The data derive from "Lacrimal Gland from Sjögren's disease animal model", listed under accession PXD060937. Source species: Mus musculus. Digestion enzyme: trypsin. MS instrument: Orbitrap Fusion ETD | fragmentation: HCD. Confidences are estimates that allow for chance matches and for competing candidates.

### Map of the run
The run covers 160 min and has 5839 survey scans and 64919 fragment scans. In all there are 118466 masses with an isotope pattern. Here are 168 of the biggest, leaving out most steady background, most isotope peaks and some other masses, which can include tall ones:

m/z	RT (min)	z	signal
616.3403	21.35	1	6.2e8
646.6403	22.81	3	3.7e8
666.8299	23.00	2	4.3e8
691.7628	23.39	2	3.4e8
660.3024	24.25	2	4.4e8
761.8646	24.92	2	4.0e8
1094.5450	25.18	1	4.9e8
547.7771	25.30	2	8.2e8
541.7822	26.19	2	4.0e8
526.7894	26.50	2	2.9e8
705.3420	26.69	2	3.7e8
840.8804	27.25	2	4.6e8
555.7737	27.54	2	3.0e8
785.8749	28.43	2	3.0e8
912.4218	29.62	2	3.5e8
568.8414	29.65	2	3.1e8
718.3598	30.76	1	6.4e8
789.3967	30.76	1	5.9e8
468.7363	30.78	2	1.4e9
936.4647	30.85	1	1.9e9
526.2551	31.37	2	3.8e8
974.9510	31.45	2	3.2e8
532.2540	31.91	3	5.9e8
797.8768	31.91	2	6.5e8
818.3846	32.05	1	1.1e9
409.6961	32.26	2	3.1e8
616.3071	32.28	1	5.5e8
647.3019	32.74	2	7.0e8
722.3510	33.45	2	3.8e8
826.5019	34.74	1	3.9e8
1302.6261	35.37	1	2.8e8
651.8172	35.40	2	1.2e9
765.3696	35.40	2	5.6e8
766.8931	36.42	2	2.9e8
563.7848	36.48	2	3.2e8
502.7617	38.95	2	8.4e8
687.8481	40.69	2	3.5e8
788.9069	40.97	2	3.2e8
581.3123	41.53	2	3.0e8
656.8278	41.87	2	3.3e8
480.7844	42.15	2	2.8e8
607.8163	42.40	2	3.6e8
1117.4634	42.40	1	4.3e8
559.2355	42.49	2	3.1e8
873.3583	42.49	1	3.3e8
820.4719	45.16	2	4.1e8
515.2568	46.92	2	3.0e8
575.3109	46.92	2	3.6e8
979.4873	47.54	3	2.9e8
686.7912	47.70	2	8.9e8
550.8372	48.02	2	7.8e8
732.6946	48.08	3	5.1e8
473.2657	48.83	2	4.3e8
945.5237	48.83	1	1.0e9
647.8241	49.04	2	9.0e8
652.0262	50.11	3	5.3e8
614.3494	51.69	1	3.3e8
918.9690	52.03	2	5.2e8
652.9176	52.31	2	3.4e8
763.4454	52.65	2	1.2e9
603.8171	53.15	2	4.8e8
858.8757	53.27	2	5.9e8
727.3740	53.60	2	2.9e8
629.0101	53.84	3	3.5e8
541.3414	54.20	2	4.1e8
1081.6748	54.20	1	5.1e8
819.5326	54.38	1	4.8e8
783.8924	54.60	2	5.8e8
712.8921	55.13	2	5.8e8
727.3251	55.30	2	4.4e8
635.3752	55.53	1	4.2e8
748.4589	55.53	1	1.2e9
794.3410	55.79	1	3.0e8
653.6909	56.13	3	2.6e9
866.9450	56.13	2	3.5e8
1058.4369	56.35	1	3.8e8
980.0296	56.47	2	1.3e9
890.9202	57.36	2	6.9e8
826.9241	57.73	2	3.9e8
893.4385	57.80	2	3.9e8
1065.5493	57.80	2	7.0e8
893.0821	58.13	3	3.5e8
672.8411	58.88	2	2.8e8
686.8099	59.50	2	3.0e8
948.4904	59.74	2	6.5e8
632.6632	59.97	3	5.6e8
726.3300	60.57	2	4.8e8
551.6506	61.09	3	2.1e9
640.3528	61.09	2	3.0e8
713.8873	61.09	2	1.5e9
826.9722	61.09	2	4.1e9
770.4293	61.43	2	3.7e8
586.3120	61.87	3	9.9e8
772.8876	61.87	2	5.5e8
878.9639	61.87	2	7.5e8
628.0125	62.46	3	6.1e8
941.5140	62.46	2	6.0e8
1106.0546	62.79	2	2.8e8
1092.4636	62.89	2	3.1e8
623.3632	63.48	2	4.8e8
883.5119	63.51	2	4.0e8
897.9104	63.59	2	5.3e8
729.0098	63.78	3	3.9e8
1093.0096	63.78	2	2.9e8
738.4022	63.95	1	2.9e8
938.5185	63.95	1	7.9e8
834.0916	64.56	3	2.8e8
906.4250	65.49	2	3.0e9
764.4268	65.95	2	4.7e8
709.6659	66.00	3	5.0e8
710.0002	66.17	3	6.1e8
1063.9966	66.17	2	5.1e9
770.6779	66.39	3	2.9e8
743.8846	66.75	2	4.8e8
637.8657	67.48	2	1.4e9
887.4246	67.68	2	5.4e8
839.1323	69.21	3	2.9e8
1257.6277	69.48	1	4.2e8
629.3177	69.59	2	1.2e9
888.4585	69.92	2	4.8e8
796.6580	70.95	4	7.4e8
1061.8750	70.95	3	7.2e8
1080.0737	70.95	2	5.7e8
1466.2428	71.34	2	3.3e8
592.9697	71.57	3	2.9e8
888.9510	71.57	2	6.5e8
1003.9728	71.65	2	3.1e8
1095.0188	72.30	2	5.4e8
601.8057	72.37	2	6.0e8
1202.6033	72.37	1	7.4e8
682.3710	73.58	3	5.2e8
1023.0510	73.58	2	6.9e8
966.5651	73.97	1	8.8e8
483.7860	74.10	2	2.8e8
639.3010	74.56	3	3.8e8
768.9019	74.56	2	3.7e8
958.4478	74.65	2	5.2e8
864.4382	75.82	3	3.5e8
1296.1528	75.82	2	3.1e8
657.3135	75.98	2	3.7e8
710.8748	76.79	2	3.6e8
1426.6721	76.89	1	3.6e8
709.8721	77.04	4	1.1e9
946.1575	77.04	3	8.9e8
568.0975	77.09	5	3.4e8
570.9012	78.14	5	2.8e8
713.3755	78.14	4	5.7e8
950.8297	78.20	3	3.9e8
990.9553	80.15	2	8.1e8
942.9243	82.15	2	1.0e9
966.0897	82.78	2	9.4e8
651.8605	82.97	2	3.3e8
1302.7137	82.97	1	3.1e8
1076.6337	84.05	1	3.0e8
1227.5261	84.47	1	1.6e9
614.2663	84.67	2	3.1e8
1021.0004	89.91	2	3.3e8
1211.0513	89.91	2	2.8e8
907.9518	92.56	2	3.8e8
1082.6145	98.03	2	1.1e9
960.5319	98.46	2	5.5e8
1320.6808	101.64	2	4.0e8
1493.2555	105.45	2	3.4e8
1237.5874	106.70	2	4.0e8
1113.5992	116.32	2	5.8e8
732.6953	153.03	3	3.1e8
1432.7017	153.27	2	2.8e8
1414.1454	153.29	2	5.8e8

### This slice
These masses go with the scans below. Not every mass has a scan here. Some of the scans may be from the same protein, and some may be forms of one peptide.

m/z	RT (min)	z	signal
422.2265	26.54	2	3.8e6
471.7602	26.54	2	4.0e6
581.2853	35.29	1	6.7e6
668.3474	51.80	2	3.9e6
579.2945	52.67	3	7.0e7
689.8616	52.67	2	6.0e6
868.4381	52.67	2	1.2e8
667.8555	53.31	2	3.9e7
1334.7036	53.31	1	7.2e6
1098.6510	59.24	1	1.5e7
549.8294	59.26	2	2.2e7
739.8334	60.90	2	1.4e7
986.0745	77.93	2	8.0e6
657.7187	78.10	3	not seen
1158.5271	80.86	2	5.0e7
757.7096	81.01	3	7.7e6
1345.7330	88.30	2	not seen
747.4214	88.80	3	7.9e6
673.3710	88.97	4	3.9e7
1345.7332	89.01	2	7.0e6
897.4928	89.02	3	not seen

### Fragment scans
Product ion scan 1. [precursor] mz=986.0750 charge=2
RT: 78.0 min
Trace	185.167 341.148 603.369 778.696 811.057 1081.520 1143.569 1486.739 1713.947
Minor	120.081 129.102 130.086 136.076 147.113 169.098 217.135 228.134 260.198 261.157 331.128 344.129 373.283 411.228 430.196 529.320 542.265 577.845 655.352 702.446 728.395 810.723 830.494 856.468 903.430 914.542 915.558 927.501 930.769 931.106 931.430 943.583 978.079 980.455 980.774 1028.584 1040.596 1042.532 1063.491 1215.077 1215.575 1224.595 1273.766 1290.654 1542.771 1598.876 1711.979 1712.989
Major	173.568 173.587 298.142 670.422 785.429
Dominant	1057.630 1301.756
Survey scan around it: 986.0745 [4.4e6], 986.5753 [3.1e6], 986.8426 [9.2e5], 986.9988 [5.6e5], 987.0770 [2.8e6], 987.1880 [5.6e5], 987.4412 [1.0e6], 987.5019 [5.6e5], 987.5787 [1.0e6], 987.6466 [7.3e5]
Top hit: RFLSVVQLNPFPAELIK 99%
Peaks accounted for: 120.081 = imm F, 129.102 = y1-H2O, 130.086 = y1-NH3, 147.113 = y1, 169.098 = int(PA), 260.198 = y2, 298.142 = int(PAE), 373.283 = y3, 411.228 = int(PAEL), 529.320 = b9²⁺, 542.265 = int(PFPAE), 577.845 = b10²⁺, 603.369 = b5, 655.352 = int(PFPAEL), 670.422 = y6, 702.446 = b6, 830.494 = b7, 856.468 = b15²⁺, 914.542 = y8, 943.583 = b8, 1028.584 = y9, 1040.596 = b9-NH3, 1057.630 = b9, 1301.756 = b11, 1598.876 = b14, 1711.979 = b15, 1712.989 = b15 13C

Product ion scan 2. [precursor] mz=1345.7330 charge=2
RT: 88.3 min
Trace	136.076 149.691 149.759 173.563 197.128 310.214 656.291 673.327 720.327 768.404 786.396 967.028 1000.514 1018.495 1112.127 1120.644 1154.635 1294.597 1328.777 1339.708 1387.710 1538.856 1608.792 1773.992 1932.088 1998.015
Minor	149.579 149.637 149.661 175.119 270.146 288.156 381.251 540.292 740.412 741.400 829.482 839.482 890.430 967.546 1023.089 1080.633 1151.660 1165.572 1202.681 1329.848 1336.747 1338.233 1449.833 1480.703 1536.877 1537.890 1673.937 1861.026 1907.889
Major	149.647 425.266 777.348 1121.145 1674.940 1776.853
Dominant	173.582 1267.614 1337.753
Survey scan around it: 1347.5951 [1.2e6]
Top hit: STVYPVLASVHSLGQALQVSIDHLR 99%
Peaks accounted for: 136.076 = imm Y, 175.119 = y1, 270.146 = b3-H2O, 288.156 = b3, 310.214 = int(PVL), 381.251 = int(PVLA), 425.266 = y3, 540.292 = y4, 740.412 = y6, 839.482 = y7, 967.028 = b19-H2O²⁺, 967.546 = y8, 1080.633 = y9, 1112.127 = y21-NH3²⁺, 1120.644 = y21²⁺, 1151.660 = y10, 1154.635 = b11, 1336.747 = y12, 1449.833 = y13, 1536.877 = y14, 1537.890 = y14 13C, 1673.937 = y15, 1674.940 = y15 13C

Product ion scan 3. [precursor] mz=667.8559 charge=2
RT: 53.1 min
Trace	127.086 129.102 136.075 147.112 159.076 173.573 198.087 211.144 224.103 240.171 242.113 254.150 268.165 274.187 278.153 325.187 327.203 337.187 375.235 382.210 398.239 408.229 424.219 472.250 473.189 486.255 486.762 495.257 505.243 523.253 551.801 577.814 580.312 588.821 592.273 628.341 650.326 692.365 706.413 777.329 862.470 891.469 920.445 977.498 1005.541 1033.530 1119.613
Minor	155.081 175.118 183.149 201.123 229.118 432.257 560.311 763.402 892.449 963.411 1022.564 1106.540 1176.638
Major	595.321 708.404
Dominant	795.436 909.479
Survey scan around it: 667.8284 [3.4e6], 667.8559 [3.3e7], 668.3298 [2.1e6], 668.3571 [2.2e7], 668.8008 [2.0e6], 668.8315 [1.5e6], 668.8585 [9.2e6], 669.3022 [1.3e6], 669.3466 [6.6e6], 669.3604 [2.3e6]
Top hit: ASGPLNSLYGTVR 99%
Peaks accounted for: 127.086 = int(GP-CO), 136.075 = imm Y, 155.081 = int(GP), 159.076 = b2, 175.118 = y1, 183.149 = int(PL-CO), 198.087 = b3-H2O, 201.123 = int(SL), 211.144 = int(PL), 224.103 = int(SGP-H2O), 242.113 = int(SGP), 268.165 = int(GPL), 274.187 = y2, 325.187 = int(PLN), 375.235 = y3, 382.210 = int(GPLN), 408.229 = b5-H2O, 432.257 = y4, 523.253 = b6-NH3, 551.801 = y10-NH3²⁺, 560.311 = y10²⁺, 580.312 = y11-NH3²⁺, 588.821 = y11²⁺, 595.321 = y5, 708.404 = y6, 795.436 = y7, 891.469 = y8-H2O, 892.449 = y8-NH3, 909.479 = y8, 1005.541 = y9-NH3, 1022.564 = y9, 1119.613 = y10, 1176.638 = y11

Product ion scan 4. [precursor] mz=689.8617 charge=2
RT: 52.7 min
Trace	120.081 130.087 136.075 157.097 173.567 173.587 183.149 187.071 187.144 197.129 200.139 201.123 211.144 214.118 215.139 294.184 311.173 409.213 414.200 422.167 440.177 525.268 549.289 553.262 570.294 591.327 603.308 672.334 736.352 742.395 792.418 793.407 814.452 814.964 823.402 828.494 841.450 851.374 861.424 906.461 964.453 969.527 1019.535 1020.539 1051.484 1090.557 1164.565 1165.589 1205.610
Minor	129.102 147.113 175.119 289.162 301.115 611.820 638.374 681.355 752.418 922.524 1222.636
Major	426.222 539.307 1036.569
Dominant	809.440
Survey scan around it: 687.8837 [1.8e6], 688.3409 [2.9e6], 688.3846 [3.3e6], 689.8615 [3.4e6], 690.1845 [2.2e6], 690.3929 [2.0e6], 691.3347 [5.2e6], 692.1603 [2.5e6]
Top hit: GVGENLGNVIHNR 99%
Peaks accounted for: 129.102 = a2, 157.097 = b2, 175.119 = y1, 187.071 = int(GE), 214.118 = b3, 289.162 = y2, 301.115 = int(GEN), 414.200 = int(GENL), 426.222 = y3, 440.177 = b5-NH3, 539.307 = y4, 553.262 = b6-NH3, 570.294 = b6, 603.308 = y11-NH3²⁺, 611.820 = y11²⁺, 638.374 = y5, 681.355 = precursor-NH3²⁺, 752.418 = y6, 792.418 = y7-NH3, 809.440 = y7, 823.402 = b9-NH3, 922.524 = y8, 1019.535 = y9-NH3, 1020.539 = y9-NH3 13C, 1036.569 = y9, 1090.557 = b11, 1205.610 = y11-NH3, 1222.636 = y11

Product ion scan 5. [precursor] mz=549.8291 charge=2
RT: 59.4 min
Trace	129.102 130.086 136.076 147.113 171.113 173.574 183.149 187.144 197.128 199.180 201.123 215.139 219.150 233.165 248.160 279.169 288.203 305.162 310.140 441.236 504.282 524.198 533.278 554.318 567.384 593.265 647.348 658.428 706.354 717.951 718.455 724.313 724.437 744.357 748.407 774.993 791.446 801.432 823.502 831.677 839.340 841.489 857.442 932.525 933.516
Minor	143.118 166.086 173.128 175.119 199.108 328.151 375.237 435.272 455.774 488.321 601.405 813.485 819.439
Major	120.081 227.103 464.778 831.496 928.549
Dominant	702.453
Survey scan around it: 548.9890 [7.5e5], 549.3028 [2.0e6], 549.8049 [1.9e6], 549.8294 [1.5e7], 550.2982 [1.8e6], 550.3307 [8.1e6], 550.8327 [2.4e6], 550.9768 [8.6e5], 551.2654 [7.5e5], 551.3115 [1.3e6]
Top hit: AVPETLLSLR 99%
Peaks accounted for: 143.118 = a2, 171.113 = b2, 173.128 = int(LS-CO), 175.119 = y1, 187.144 = int(TL-CO), 197.128 = int(VP), 199.108 = int(PE-CO), 201.123 = int(LS), 215.139 = int(TL), 227.103 = int(PE), 288.203 = y2, 310.140 = int(PET-H2O), 328.151 = int(PET), 375.237 = y3, 441.236 = int(PETL), 455.774 = y8-H2O²⁺, 464.778 = y8²⁺, 488.321 = y4, 554.318 = int(PETLL), 601.405 = y5, 702.453 = y6, 813.485 = y7-H2O, 831.496 = y7, 928.549 = y8

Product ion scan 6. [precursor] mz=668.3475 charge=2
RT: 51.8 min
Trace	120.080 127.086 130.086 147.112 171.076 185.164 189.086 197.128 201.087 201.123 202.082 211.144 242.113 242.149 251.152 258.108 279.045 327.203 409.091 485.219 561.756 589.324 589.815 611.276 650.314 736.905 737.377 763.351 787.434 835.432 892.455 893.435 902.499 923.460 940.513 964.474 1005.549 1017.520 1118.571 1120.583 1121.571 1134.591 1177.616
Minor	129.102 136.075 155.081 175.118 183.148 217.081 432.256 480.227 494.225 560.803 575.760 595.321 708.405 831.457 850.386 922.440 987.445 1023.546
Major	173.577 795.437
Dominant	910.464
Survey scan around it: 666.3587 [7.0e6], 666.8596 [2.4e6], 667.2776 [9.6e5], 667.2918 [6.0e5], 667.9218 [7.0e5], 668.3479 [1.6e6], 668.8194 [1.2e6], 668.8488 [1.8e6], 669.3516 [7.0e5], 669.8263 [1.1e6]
Compared with scan 3, the neutral mass is about 0.98 Da heavier. The peaks in common include that scan's y1, y4, y5, y6 and y7. Moved by the same mass, divided by the ion's charge: scan 3's y8 to 910.464, y9 to 1023.546, y10²⁺ to 560.803, y11 to 1177.616.
Top hit: ASGPLN(deam)SLYGTVR 99%
Peaks accounted for: 127.086 = int(GP-CO), 136.075 = imm Y, 155.081 = int(GP), 175.118 = y1, 183.148 = int(PL-CO), 201.123 = int(SL), 211.144 = int(PL), 242.113 = int(SGP), 432.256 = y4, 560.803 = y10²⁺, 595.321 = y5, 708.405 = y6, 795.437 = y7, 892.455 = y8-H2O, 893.435 = y8-NH3, 910.464 = y8, 1005.549 = y9-H2O, 1023.546 = y9, 1177.616 = y11

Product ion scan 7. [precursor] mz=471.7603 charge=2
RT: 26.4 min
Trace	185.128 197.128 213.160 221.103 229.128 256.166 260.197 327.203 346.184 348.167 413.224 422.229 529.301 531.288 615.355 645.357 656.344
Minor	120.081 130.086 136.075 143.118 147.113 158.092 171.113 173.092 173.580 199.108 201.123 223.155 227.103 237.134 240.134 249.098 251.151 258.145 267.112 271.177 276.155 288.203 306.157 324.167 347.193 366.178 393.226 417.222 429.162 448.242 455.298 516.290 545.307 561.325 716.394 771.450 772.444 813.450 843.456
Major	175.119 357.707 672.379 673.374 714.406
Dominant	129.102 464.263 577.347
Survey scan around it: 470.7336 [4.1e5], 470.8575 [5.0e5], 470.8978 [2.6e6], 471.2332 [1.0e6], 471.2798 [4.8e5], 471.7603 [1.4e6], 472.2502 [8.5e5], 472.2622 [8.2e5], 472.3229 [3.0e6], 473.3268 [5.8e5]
Top hit: VEHLAFAR 99%
Peaks accounted for: 120.081 = imm F, 158.092 = y1-NH3, 175.119 = y1, 201.123 = a2, 229.128 = y2-NH3, 240.134 = b4²⁺, 348.167 = b3-H2O, 357.707 = y6²⁺, 366.178 = b3, 393.226 = y3, 413.224 = y7-H2O²⁺, 422.229 = y7²⁺, 464.263 = y4, 577.347 = y5, 714.406 = y6, 843.456 = y7

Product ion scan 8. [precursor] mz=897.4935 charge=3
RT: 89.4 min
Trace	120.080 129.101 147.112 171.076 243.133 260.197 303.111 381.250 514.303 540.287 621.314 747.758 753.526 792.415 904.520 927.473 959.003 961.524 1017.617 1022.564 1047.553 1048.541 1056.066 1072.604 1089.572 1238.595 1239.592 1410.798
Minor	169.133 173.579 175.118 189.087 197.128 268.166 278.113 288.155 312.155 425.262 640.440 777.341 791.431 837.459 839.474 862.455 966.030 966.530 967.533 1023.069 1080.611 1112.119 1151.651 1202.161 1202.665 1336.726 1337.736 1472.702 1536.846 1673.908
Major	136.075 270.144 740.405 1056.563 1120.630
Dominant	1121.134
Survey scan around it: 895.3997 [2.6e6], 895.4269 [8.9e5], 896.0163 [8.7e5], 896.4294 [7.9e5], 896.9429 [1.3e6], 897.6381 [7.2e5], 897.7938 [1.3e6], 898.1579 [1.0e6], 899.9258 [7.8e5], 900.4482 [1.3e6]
The same neutral mass as scan 2, at another charge. Recurring here: that scan's y7, y8, y9, y10, y12, y14, y15 and y21²⁺.
Top hit: STVYPVLASVHSLGQALQVSIDHLR 99%
Peaks accounted for: 136.075 = imm Y, 169.133 = int(PV-CO), 171.076 = b2-H2O, 175.118 = y1, 189.087 = b2, 197.128 = int(PV), 270.144 = b3-H2O, 288.155 = b3, 381.250 = int(PVLA), 425.262 = y3, 540.287 = y4, 740.405 = y6, 837.459 = y15²⁺, 839.474 = y7, 966.030 = y18²⁺, 966.530 = y18²⁺ 13C, 967.533 = y8, 1022.564 = y19²⁺, 1023.069 = y19²⁺ 13C, 1080.611 = y9, 1112.119 = y21-NH3²⁺, 1120.630 = y21²⁺, 1121.134 = y21²⁺ 13C, 1151.651 = y10, 1336.726 = y12, 1337.736 = y12 13C, 1536.846 = y14, 1673.908 = y15

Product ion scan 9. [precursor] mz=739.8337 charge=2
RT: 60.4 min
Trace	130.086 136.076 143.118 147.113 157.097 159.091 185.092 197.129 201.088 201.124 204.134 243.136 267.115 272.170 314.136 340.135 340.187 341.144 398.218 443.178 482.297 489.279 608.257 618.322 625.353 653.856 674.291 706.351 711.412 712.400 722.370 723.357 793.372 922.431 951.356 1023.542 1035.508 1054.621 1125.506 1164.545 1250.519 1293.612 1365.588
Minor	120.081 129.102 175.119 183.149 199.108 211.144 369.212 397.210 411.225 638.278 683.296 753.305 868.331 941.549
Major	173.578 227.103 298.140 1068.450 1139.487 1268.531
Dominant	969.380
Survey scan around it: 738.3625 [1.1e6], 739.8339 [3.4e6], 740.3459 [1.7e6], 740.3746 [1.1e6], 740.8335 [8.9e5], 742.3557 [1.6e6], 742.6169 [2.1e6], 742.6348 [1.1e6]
Top hit: LPEAVTDDC(mmts)GSLGR 99%
Peaks accounted for: 175.119 = y1, 183.149 = a2, 199.108 = int(PE-CO), 201.088 = int(EA), 201.124 = int(VT), 211.144 = b2, 227.103 = int(PE), 298.140 = int(PEA), 340.187 = b3, 397.210 = int(PEAV), 411.225 = b4, 489.279 = y5, 638.278 = y6, 674.291 = y13-H2O²⁺, 683.296 = y13²⁺, 753.305 = y7, 868.331 = y8, 969.380 = y9, 1068.450 = y10, 1139.487 = y11, 1250.519 = y12-H2O, 1268.531 = y12, 1365.588 = y13

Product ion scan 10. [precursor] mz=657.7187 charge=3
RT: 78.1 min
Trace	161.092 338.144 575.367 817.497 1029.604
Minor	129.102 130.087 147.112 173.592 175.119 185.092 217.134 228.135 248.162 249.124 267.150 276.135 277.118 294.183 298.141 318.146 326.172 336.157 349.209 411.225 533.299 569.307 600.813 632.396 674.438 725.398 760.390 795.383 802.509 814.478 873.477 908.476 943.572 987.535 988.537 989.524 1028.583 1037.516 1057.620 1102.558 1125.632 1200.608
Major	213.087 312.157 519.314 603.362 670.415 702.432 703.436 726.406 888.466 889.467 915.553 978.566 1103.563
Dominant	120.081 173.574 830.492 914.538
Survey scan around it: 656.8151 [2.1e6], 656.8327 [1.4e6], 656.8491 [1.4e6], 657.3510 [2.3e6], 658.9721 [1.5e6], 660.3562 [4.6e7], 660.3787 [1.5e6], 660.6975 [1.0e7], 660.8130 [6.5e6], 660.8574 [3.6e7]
The same neutral mass as scan 1, at another charge and at about the same time. The peaks in common include that scan's b6, b7, b8, b9, y1, y6, y8 and y9.
Top hit: RFLSVVQLNPFPAELIK 99%
Peaks accounted for: 120.081 = imm F, 129.102 = y1-H2O, 130.087 = y1-NH3, 147.112 = y1, 298.141 = int(PAE), 411.225 = int(PAEL), 575.367 = a5, 603.362 = b5, 670.415 = y6, 674.438 = a6, 702.432 = b6, 830.492 = b7, 914.538 = y8, 943.572 = b8, 1028.583 = y9, 1057.620 = b9
Apparently also in the isolation window: LPDVYGVFQFK, 2+, precursor 656.85. Ions: 294.183 = y2, 326.172 = b3, 569.307 = y4, 725.398 = y6, 888.466 = y7, 987.535 = y8, 1102.558 = y9

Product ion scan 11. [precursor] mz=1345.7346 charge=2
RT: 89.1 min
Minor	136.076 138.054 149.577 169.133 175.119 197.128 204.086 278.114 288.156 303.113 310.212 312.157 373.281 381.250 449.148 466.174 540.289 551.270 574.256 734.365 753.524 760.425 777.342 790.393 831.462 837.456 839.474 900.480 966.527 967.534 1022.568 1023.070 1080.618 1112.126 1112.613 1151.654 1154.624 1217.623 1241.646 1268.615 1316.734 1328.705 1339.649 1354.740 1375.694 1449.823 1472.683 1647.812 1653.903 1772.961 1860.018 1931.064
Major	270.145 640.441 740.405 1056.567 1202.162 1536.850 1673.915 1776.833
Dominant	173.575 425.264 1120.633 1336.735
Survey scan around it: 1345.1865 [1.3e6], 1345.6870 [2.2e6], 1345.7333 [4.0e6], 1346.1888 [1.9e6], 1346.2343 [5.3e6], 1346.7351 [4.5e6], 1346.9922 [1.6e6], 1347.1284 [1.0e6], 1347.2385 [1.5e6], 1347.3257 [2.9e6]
Same precursor as scan 2. Recurring here: scan 2's y8, y9, y10, y12, y13, y14, y15 and y21²⁺.
Top hit: STVYPVLASVHSLGQALQVSIDHLR 99%
Peaks accounted for: 136.076 = imm Y, 169.133 = int(PV-CO), 175.119 = y1, 197.128 = int(PV), 270.145 = b3-H2O, 288.156 = b3, 310.212 = int(PVL), 381.250 = int(PVLA), 425.264 = y3, 540.289 = y4, 740.405 = y6, 760.425 = b7, 831.462 = b8, 837.456 = y15²⁺, 839.474 = y7, 900.480 = b9-H2O, 967.534 = y8, 1022.568 = y19²⁺, 1023.070 = y19²⁺ 13C, 1080.618 = y9, 1112.126 = y21-NH3²⁺, 1120.633 = y21²⁺, 1151.654 = y10, 1154.624 = b11, 1202.162 = y22²⁺, 1241.646 = b12, 1336.735 = y12, 1354.740 = b13, 1449.823 = y13, 1536.850 = y14, 1673.915 = y15, 1860.018 = y17, 1931.064 = y18
Apparently also in the isolation window: YNMGLPVDFDQYNELHLPAVILK, 2+, precursor 1345.19. Ions: 278.114 = b2, 373.281 = y3, 466.174 = b4, 640.441 = y6, 753.524 = y7

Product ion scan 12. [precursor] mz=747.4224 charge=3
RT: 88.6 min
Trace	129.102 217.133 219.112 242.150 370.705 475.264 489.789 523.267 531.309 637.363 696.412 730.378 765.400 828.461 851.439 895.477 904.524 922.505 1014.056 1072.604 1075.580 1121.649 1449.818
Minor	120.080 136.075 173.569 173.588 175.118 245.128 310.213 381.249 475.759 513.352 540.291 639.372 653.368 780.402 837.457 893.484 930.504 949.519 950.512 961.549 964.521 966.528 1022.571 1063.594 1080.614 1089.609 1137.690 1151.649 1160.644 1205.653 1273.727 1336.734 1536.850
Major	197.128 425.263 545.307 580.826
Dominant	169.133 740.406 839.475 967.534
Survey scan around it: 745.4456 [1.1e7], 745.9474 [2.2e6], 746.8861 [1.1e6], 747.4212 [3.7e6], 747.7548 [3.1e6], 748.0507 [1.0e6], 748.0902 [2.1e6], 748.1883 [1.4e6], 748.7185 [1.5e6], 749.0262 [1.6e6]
Compared with scan 2, the neutral mass is about 450.21 Da lighter. The peaks in common include scan 2's y6, y7, y8, y9, y10, y12, y13 and y14.
Top hit: PVLASVHSLGQALQVSIDHLR 99%
Peaks accounted for: 169.133 = a2, 175.118 = y1, 197.128 = b2, 242.150 = int(LQ), 310.213 = b3, 370.705 = y6²⁺, 381.249 = b4, 425.263 = y3, 475.264 = y8-H2O²⁺, 475.759 = y8-NH3²⁺, 523.267 = y4-NH3, 540.291 = y4, 545.307 = b11²⁺, 580.826 = b12²⁺, 637.363 = b13²⁺, 653.368 = y5, 740.406 = y6, 828.461 = y15-H2O²⁺, 837.457 = y15²⁺, 839.475 = y7, 904.524 = b9, 930.504 = y17²⁺, 949.519 = y8-H2O, 950.512 = y8-NH3, 961.549 = b10, 967.534 = y8, 1014.056 = y19-NH3²⁺, 1022.571 = y19²⁺, 1063.594 = y9-NH3, 1080.614 = y9, 1089.609 = b11, 1151.649 = y10, 1160.644 = b12, 1273.727 = b13, 1336.734 = y12, 1449.818 = y13, 1536.850 = y14

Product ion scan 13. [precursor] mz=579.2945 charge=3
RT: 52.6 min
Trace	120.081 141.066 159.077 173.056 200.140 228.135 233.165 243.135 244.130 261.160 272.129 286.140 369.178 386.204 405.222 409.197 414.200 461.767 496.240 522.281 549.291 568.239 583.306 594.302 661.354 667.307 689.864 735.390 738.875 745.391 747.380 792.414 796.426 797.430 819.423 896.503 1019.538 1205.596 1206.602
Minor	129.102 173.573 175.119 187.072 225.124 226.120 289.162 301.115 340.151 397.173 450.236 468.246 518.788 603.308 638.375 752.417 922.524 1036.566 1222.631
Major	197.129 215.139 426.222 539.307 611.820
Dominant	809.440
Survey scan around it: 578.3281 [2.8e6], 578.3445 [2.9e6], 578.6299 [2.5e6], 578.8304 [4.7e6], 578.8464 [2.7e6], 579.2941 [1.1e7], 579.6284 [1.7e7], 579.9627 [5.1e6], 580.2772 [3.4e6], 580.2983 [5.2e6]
Against scan 4, the neutral mass is about 357.15 Da heavier. The two peak together, so the shorter may have broken off the longer in the ion source. The peaks in common include that scan's y4, y5, y6, y7, y8, y9, y11 and y11²⁺.
Top hit: ELDGVGENLGNVIHNR 99%
Peaks accounted for: 159.077 = int(GE-CO), 173.056 = int(DG), 175.119 = y1, 187.072 = int(GE), 200.140 = int(NL-CO), 215.139 = a2, 225.124 = b2-H2O, 228.135 = int(NL), 243.135 = b2, 286.140 = int(LDG), 289.162 = y2, 301.115 = int(GEN), 340.151 = b3-H2O, 397.173 = b4-H2O, 405.222 = y7²⁺, 409.197 = y3-NH3, 414.200 = int(GENL), 426.222 = y3, 461.767 = y8²⁺, 496.240 = b5-H2O, 518.788 = y9²⁺, 522.281 = y4-NH3, 539.307 = y4, 583.306 = y10²⁺, 603.308 = y11-NH3²⁺, 611.820 = y11²⁺, 638.375 = y5, 661.354 = y12²⁺, 689.864 = y13²⁺, 735.390 = y6-NH3, 747.380 = y14²⁺, 752.417 = y6, 792.414 = y7-NH3, 809.440 = y7, 922.524 = y8, 1019.538 = y9-NH3, 1036.566 = y9, 1205.596 = y11-NH3, 1206.602 = y11-NH3 13C, 1222.631 = y11

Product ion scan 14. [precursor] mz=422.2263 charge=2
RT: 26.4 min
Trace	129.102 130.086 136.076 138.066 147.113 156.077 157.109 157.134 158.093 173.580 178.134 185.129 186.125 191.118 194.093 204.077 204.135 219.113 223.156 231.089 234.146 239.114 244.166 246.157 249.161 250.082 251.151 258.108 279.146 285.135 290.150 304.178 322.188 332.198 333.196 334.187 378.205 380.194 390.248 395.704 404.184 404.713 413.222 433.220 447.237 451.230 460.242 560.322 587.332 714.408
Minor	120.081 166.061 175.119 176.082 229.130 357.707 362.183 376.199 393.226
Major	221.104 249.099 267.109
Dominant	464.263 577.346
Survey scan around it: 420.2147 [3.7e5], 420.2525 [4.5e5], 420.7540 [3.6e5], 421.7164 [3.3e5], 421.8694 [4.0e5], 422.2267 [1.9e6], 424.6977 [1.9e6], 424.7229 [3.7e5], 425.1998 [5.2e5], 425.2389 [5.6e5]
Against scan 7, the neutral mass is about 99.07 Da lighter. The two peak together, so the shorter may have broken off the longer in the ion source. Shared peaks include scan 7's y1, y3, y4, y5, y6 and y6²⁺. Moved by the same mass: that scan's b3 to 267.109 (b2 here).
Top hit: EHLAFAR 99%
Peaks accounted for: 120.081 = imm F, 157.109 = y1-H2O, 157.134 = int(LA-CO), 158.093 = y1-NH3, 175.119 = y1, 185.129 = int(LA), 191.118 = int(AF-CO), 219.113 = int(AF), 223.156 = int(HL-CO), 229.130 = y2-NH3, 239.114 = a2, 246.157 = y2, 249.099 = b2-H2O, 251.151 = int(HL), 267.109 = b2, 290.150 = int(AFA), 322.188 = int(HLA), 332.198 = int(LAF), 357.707 = y6²⁺, 362.183 = b3-H2O, 376.199 = y3-NH3, 380.194 = b3, 393.226 = y3, 413.222 = precursor-H2O²⁺, 433.220 = b4-H2O, 447.237 = y4-NH3, 451.230 = b4, 464.263 = y4, 560.322 = y5-NH3, 577.346 = y5, 714.408 = y6

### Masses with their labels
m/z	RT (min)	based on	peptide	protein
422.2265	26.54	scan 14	EHLAFAR	Prom2
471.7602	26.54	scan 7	VEHLAFAR	Prom2
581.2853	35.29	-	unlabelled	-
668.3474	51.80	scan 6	ASGPLN(deam)SLYGTVR	Prom2
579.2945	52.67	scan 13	ELDGVGENLGNVIHNR	Prom2
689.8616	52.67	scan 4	GVGENLGNVIHNR	Prom2
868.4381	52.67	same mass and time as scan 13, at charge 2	ELDGVGENLGNVIHNR	Prom2
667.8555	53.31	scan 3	ASGPLNSLYGTVR	Prom2
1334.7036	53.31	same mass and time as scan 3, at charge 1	ASGPLNSLYGTVR	Prom2
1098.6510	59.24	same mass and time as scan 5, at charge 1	AVPETLLSLR	Prom2
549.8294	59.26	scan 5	AVPETLLSLR	Prom2
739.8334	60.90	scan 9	LPEAVTDDC(mmts)GSLGR	Prom2
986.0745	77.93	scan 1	RFLSVVQLNPFPAELIK	Prom2
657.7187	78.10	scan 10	RFLSVVQLNPFPAELIK	Prom2
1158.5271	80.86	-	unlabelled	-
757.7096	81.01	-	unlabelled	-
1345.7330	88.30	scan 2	STVYPVLASVHSLGQALQVSIDHLR	Prom2
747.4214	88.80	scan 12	PVLASVHSLGQALQVSIDHLR	Prom2
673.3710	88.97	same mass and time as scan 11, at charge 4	STVYPVLASVHSLGQALQVSIDHLR	Prom2
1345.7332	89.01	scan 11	STVYPVLASVHSLGQALQVSIDHLR	Prom2
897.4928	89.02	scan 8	STVYPVLASVHSLGQALQVSIDHLR	Prom2

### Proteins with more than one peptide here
- Scans 1, 2, 3, 4, 5, 6, 7, 8, 9, 10, 11, 12, 13 and 14: 10 peptides of Prominin-2 (Prom2, Q3UUY6). These scans cover residues 22-43, 56-85, 189-198, 225-240 and 243-267 of its 835 residues.